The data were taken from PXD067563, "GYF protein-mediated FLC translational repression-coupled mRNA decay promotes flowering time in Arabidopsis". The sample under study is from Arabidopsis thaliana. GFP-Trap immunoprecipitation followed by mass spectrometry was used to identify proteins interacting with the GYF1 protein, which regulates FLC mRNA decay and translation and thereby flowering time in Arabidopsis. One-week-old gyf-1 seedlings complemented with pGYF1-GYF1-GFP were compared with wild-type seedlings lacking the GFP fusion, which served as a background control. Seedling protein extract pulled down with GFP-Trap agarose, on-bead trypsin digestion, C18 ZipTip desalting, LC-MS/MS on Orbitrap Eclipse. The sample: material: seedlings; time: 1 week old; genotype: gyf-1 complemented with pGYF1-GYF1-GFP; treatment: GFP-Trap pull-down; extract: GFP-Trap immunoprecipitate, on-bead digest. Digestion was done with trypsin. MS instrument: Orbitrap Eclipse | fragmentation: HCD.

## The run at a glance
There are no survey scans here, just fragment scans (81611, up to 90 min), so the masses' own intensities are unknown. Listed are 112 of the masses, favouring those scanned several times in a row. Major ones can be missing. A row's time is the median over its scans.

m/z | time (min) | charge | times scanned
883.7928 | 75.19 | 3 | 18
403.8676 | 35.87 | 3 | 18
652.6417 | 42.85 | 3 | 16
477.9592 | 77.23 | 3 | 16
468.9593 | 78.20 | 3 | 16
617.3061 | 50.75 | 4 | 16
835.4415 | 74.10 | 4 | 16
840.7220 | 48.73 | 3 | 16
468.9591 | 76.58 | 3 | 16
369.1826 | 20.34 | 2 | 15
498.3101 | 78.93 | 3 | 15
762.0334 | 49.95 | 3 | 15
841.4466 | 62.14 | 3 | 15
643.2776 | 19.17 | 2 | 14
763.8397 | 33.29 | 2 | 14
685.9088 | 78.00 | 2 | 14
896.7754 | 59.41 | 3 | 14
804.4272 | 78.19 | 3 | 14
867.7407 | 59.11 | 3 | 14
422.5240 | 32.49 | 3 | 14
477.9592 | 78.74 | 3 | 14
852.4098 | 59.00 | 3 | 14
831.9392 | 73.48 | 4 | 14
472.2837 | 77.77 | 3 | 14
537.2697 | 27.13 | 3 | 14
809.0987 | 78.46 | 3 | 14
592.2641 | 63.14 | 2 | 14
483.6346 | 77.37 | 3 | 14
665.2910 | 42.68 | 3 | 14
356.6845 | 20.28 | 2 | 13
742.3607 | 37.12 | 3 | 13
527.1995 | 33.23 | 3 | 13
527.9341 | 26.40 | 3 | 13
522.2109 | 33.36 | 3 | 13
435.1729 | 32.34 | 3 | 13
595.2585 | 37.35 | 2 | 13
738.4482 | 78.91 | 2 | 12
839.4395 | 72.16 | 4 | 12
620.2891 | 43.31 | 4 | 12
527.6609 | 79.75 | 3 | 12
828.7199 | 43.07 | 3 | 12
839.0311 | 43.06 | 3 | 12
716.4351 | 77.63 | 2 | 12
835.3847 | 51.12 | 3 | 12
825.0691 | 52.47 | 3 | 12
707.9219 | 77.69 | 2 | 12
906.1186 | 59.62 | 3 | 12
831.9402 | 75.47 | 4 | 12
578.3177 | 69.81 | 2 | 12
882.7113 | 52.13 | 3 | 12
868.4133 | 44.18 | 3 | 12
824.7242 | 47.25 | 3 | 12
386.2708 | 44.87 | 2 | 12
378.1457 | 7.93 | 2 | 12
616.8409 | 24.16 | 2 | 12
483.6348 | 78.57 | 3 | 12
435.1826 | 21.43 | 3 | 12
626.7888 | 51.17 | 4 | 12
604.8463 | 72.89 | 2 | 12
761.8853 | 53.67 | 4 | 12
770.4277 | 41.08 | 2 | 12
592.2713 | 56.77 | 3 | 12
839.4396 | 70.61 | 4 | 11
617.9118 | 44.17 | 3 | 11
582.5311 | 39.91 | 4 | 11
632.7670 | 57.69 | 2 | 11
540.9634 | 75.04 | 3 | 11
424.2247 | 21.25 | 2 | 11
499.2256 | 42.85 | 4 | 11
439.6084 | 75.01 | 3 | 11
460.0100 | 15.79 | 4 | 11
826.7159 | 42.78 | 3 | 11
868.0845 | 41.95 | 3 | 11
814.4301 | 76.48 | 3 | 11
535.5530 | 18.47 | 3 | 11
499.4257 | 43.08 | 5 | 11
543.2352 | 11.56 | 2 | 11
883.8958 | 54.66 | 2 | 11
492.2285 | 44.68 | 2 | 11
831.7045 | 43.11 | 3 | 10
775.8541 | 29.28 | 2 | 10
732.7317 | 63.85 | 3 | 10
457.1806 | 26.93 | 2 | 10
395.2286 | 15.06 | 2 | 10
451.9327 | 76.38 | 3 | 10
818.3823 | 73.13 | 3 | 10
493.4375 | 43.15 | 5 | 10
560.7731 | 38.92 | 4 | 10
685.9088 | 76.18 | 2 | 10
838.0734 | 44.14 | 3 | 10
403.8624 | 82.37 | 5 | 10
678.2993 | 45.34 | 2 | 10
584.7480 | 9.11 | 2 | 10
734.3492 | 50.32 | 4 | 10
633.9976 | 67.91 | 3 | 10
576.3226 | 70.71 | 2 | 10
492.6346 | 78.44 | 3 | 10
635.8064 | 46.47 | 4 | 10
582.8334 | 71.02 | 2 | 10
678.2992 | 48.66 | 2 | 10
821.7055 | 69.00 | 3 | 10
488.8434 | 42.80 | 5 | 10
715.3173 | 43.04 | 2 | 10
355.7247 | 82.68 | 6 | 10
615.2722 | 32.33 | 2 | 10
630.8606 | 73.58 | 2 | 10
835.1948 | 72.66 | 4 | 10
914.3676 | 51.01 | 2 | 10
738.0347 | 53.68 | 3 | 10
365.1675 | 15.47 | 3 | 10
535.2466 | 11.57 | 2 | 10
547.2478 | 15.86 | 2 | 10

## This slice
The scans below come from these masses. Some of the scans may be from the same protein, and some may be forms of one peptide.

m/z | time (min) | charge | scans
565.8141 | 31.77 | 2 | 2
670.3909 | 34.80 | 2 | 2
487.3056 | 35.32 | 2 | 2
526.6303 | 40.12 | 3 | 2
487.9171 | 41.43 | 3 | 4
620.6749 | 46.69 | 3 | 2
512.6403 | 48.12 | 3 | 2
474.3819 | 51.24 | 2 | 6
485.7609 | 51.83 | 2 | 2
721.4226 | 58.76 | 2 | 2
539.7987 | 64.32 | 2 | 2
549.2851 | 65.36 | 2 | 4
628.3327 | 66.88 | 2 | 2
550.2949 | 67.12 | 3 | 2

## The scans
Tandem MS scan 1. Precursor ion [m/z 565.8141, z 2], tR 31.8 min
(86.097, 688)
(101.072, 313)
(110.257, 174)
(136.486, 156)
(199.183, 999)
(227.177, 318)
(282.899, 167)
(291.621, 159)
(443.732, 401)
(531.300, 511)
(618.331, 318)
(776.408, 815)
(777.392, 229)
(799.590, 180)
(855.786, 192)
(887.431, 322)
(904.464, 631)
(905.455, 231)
Suggested sequence: LIQSASPTWK
Estimated confidence: 90%
Source protein: Protein VTE6, chloroplastic (VTE6, Q9SYM0)
Fragment matches: 86.097 [L/I immonium], 101.072 [Q immonium], 199.183 [a2], 227.177 [b2], 443.732 [y8-H2O²⁺], 531.300 [y4], 618.331 [y5], 776.408 [y7], 887.431 [y8-NH3], 904.464 [y8]

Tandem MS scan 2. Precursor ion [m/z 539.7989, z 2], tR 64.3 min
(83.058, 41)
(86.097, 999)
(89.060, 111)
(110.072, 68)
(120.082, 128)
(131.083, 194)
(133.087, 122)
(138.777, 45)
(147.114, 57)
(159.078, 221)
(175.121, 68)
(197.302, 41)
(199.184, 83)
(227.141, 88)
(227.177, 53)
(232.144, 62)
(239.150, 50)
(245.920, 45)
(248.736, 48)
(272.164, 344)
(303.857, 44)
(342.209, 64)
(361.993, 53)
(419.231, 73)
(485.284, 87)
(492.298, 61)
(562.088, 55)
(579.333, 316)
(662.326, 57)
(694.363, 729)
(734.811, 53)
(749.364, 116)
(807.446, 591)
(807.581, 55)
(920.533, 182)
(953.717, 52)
Suggested sequence: SALLDSFLGR
Estimated confidence: 99%
Source protein: hypothetical protein (AT9943_LOCUS14366, A0A7G2EX51)
Fragment matches: 86.097 [L/I immonium], 120.082 [F immonium], 131.083 [a2], 159.078 [b2], 175.121 [y1], 199.184 [int. LL-CO], 227.177 [int. LL], 232.144 [y2], 272.164 [b3], 342.209 [int. LLD], 492.298 [y4], 579.333 [y5], 694.363 [y6], 807.446 [y7], 920.533 [y8]

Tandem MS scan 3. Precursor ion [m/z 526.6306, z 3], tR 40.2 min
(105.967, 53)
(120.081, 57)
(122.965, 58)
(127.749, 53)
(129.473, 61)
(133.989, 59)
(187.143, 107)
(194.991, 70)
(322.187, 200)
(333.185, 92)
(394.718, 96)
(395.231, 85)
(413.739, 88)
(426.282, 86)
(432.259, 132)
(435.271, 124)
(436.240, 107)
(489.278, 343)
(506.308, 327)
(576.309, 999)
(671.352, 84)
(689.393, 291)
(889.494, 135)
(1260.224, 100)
Suggested sequence: AIHLAPNATISGVASR
Estimated confidence: 99%
Source protein: Uncharacterized oxidoreductase At4g09670 (At4g09670, Q9SZ83)
Fragment matches: 322.187 [b3], 333.185 [y3], 432.259 [y4], 435.271 [b4], 436.240 [b9-H2O²⁺], 489.278 [y5], 506.308 [b5], 576.309 [y6], 689.393 [y7], 889.494 [b9]

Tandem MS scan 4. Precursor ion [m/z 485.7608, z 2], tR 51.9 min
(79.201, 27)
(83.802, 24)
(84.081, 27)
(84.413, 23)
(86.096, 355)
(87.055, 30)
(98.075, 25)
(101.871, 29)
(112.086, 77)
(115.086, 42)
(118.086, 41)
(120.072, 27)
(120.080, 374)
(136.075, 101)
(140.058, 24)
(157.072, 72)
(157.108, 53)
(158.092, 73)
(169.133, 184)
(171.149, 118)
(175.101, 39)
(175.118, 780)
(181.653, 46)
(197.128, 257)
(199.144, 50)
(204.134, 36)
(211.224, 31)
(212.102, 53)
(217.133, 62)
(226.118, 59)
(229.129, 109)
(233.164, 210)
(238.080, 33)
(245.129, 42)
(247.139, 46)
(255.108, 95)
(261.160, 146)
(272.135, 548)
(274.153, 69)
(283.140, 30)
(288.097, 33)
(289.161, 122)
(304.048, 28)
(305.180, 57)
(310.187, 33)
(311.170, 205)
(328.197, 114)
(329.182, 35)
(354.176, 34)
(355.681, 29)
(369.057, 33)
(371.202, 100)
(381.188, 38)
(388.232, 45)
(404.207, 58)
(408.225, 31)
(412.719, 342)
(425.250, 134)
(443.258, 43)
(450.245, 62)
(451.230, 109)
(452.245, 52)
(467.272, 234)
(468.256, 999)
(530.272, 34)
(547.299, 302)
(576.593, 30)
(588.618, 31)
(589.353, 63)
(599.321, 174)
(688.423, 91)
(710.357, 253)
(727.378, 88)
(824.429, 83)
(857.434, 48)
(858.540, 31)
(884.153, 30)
Suggested sequence: IFYPFAGR
Estimated confidence: 75%
Source protein: HXXXD-type acyl-transferase family protein (At5g67150, A0A5S9YI09), if the peptide is right
Fragment matches: 86.096 [L/I immonium], 112.086 [R-NH3 immonium], 120.080 [F immonium], 136.075 [Y immonium], 157.108 [y1-H2O], 158.092 [y1-NH3], 175.118 [y1], 233.164 [a2], 261.160 [b2], 274.153 [y5²⁺], 355.681 [y6²⁺], 450.245 [y4], 530.272 [y5-NH3], 547.299 [y5], 710.357 [y6], 857.434 [y7]
Probably co-isolated: FPQFFTGK, charge 2, m/z 486.25; its peaks: 204.134 [y2], 245.129 [b2], 305.180 [y3], 599.321 [y5], 727.378 [y6], 824.429 [y7]

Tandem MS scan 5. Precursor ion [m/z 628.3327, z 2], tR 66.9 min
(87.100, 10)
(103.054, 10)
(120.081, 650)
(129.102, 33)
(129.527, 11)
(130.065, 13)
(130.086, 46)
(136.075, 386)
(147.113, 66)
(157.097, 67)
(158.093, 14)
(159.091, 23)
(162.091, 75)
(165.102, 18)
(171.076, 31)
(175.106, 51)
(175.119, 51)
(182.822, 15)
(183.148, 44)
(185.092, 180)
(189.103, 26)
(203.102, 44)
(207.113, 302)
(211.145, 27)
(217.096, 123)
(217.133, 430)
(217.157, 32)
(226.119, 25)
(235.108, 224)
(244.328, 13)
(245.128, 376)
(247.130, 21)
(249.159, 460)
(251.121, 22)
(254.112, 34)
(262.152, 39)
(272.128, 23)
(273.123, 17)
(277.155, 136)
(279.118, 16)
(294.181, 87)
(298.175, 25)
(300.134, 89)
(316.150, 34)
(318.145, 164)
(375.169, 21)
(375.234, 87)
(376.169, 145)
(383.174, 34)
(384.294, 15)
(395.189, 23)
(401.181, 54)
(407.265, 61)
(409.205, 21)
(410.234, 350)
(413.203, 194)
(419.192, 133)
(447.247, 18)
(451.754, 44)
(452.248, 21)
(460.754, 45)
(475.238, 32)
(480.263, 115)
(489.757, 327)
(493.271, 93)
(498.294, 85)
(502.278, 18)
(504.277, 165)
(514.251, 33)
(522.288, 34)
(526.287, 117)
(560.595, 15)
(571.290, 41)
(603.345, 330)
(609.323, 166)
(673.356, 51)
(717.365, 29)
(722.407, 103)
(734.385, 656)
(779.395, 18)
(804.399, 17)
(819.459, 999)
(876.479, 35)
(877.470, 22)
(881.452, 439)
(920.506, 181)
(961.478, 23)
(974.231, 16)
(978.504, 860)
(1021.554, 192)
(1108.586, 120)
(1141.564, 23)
Suggested sequence: FSTTPLSDIFK
Estimated confidence: 99%
Source protein: Peroxiredoxin-2F, mitochondrial (PRXIIF, Q9M7T0)
Fragment matches: 120.081 [F immonium], 129.102 [y1-H2O], 130.086 [y1-NH3], 147.113 [y1], 175.106 [int. TT-CO], 183.148 [int. PL-CO], 185.092 [int. TT-H2O], 203.102 [int. TT], 207.113 [a2], 211.145 [int. PL], 217.096 [b2-H2O], 235.108 [b2], 277.155 [y2-NH3], 294.181 [y2], 298.175 [int. PLS], 316.150 [int. LSD], 318.145 [b3-H2O], 407.265 [y3], 410.234 [y7²⁺], 413.203 [int. PLSD], 419.192 [b4-H2O], 451.754 [y8-H2O²⁺], 452.248 [y8-NH3²⁺], 460.754 [y8²⁺], 502.278 [y9-H2O²⁺], 504.277 [y4-H2O], 522.288 [y4], 526.287 [int. PLSDI], 609.323 [y5], 673.356 [int. PLSDIF], 722.407 [y6], 819.459 [y7], 920.506 [y8], 1021.554 [y9], 1108.586 [y10]
Probably co-isolated: IYPFMVELSR, charge 2, m/z 627.83; its peaks: 175.119 [y1], 262.152 [y2], 375.234 [y3], 603.345 [y5], 734.385 [y6], 881.452 [y7], 978.504 [y8], 1141.564 [y9]

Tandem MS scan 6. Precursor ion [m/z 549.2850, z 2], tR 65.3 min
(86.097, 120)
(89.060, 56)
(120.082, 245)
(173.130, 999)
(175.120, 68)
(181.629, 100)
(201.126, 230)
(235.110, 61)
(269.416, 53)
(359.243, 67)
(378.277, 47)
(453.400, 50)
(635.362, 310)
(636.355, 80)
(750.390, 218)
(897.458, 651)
Suggested sequence: SIFDFEAIR
Estimated confidence: 99%
Source protein: Probable phosphoglucomutase, cytoplasmic 1 (At1g23190, O49299)
Fragment matches: 86.097 [L/I immonium], 120.082 [F immonium], 173.130 [a2], 175.120 [y1], 201.126 [b2], 359.243 [y3], 635.362 [y5], 750.390 [y6], 897.458 [y7]

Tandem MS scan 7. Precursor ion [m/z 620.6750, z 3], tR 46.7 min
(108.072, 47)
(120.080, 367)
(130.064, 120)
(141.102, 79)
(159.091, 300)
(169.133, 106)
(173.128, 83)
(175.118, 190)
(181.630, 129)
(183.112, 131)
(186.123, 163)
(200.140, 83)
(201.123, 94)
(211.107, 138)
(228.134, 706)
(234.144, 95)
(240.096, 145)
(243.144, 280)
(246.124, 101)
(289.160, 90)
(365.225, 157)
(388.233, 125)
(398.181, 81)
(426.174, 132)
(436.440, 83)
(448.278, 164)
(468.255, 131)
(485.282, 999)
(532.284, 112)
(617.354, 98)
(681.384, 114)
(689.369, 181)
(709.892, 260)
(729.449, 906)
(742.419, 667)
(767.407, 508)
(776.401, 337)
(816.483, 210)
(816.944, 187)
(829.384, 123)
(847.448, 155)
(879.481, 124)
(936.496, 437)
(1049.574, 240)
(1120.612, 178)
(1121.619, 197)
Suggested sequence: INVN[+0.9840]GGAIAIGHPLGATGAR
Estimated confidence: 90%
Source protein: 3-ketoacyl-CoA thiolase 1, peroxisomal (KAT1, Q8LF48)
Fragment matches: 175.118 [y1], 200.140 [a2], 211.107 [b2-NH3], 228.134 [b2], 532.284 [y6], 617.354 [y13²⁺], 681.384 [y15²⁺], 709.892 [y16²⁺], 742.419 [y8], 767.407 [y17²⁺], 816.944 [y18²⁺], 879.481 [y9], 936.496 [y10], 1049.574 [y11], 1120.612 [y12], 1121.619 [y12 iso1]

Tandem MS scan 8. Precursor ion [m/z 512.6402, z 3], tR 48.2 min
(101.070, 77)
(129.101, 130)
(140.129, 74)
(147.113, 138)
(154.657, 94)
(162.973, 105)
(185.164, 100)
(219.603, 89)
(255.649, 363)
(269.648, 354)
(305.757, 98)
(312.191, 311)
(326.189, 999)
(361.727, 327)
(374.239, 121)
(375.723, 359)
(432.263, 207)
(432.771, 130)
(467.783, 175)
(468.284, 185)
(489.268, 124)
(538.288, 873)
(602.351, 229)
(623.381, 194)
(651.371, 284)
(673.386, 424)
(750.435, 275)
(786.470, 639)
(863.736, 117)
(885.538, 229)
Suggested sequence: FRPHLVLALDQVK
Estimated confidence: 99%
Source protein: Thiosulfate/3-mercaptopyruvate sulfurtransferase 2 (STR2, Q24JL3)
Fragment matches: 101.070 [Q immonium], 129.101 [y1-H2O], 147.113 [y1], 269.648 [b4²⁺], 326.189 [b5²⁺], 374.239 [y3], 375.723 [b6²⁺], 432.263 [b7²⁺], 467.783 [b8²⁺], 468.284 [b8²⁺ iso1], 489.268 [y4], 538.288 [b4], 602.351 [y5], 623.381 [a5], 651.371 [b5], 673.386 [y6], 750.435 [b6], 786.470 [y7], 885.538 [y8]

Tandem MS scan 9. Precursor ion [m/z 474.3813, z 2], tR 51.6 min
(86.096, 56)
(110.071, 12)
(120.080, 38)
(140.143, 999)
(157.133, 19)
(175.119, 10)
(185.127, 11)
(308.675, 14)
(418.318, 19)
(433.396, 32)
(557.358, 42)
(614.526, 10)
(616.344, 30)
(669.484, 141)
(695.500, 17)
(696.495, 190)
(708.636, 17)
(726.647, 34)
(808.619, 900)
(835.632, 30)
Suggested sequence: unknown

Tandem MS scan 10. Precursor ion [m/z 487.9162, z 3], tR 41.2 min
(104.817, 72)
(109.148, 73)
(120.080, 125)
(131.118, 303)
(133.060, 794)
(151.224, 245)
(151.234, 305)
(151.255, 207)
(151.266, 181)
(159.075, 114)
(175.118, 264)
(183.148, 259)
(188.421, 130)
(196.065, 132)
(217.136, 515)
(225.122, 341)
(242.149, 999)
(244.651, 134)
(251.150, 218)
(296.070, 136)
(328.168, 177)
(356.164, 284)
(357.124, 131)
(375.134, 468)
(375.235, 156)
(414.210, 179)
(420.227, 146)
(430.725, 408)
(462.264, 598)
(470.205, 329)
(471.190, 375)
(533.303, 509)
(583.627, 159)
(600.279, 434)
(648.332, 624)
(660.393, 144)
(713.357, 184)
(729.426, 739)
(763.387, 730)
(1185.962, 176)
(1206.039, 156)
Suggested sequence: LHYADLTDASSLR
Estimated confidence: 99%
Source protein: GDP-mannose 4,6 dehydratase 2 (MUR1, P93031)
Fragment matches: 175.118 [y1], 251.150 [b2], 375.235 [y3], 414.210 [b3], 462.264 [y4], 533.303 [y5], 600.279 [b5], 648.332 [y6], 713.357 [b6]

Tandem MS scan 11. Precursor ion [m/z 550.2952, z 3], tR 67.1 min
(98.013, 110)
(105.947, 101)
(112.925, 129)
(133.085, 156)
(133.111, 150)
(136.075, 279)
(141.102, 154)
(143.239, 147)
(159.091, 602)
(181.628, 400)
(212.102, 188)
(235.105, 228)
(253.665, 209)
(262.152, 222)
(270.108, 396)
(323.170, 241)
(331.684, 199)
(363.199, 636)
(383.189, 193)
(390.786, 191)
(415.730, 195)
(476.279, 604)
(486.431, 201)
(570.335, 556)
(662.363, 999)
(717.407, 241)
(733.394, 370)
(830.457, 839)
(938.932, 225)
Suggested sequence: YALQTLEPAWITSR
Estimated confidence: 99%
Source protein: Large ribosomal subunit protein uL16c (rpl16, P56793) (or a close relative)
Fragment matches: 136.075 [Y immonium], 159.091 [W immonium], 235.105 [b2], 262.152 [y2], 323.170 [y5-NH3²⁺], 331.684 [y5²⁺], 363.199 [y3], 415.730 [y7²⁺], 476.279 [y4], 662.363 [y5], 733.394 [y6], 830.457 [y7]

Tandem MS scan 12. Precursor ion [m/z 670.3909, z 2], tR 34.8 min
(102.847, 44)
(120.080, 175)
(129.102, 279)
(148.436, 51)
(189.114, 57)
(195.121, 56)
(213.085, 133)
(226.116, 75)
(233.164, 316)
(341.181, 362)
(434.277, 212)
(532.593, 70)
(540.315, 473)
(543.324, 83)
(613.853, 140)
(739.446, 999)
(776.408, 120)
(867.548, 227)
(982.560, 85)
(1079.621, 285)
Suggested sequence: IFPDKPVTVRPA
Estimated confidence: 99%
Source protein: Large ribosomal subunit protein uL16c (rpl16, P56793)
Fragment matches: 120.080 [F immonium], 213.085 [int. PD], 233.164 [a2], 341.181 [b6-NH3²⁺], 434.277 [y8²⁺], 540.315 [y10²⁺], 543.324 [y5], 613.853 [y11²⁺], 739.446 [y7], 867.548 [y8], 982.560 [y9], 1079.621 [y10]

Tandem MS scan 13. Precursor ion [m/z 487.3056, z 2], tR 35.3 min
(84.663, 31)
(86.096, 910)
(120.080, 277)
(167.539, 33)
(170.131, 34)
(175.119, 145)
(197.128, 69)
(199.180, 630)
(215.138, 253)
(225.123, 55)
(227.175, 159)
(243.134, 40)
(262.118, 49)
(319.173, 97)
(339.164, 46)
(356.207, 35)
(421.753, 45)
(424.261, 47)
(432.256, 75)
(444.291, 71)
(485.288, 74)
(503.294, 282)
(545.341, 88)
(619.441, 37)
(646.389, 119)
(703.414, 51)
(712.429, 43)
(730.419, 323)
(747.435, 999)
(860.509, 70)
Suggested sequence: IITTTGVLR
Estimated confidence: 99%
Source protein: SKS6 (AXX17_At1g38570, A0A178W7S3)
Fragment matches: 86.096 [L/I immonium], 175.119 [y1], 197.128 [int. IT-H2O], 199.180 [a2], 215.138 [int. IT], 227.175 [b2], 421.753 [y8-H2O²⁺], 444.291 [y4], 545.341 [y5], 646.389 [y6], 747.435 [y7], 860.509 [y8]

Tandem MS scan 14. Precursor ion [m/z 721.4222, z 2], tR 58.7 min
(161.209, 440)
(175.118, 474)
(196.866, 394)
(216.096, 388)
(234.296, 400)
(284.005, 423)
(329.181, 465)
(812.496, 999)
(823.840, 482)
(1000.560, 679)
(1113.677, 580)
Suggested sequence: NTLLSTPAVSAVIR
Estimated confidence: 90%
Source protein: Probable phosphoglucomutase, cytoplasmic 1 (At1g23190, O49299)
Fragment matches: 175.118 [y1], 216.096 [b2], 329.181 [b3], 812.496 [y8], 1000.560 [y10], 1113.677 [y11]

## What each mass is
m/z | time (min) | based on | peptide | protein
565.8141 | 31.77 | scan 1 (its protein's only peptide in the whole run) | LIQSASPTWK | VTE6 (rests on one peptide)
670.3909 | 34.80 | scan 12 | IFPDKPVTVRPA | rpl16
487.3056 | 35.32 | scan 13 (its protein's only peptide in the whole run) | IITTTGVLR | SKS6 (A0A178W7S3) (rests on one peptide)
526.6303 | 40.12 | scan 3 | AIHLAPNATISGVASR | At4g09670
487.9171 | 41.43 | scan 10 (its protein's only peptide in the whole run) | LHYADLTDASSLR | MUR1 (rests on one peptide)
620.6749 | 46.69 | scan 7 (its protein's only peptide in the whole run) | INVN[+0.9840]GGAIAIGHPLGATGAR | KAT1 (rests on one peptide)
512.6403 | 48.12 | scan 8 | FRPHLVLALDQVK | STR2
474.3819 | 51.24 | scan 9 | not assigned | -
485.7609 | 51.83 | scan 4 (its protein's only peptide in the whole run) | IFYPFAGR (uncertain) | HXXXD-type acyl-transferase family protein (A0A5S9YI09), if the peptide is right (rests on one peptide)
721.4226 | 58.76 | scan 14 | NTLLSTPAVSAVIR | At1g23190
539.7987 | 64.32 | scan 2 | SALLDSFLGR | hypothetical protein (A0A7G2EX51)
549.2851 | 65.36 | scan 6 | SIFDFEAIR | At1g23190
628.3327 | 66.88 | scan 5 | FSTTPLSDIFK | PRXIIF
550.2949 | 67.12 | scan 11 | YALQTLEPAWITSR | rpl16 (or a close relative)

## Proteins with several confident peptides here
- Scans 6 and 14: 2 peptides of Probable phosphoglucomutase, cytoplasmic 1 (At1g23190, O49299). These scans cover residues 91-104 and 206-214 of its 583 residues.
- Scans 11 and 12: 2 peptides of Large ribosomal subunit protein uL16c (rpl16, P56793). These scans cover residues 32-45 and 68-79 of its 135 residues. 1 of the peptides could also come from a close relative.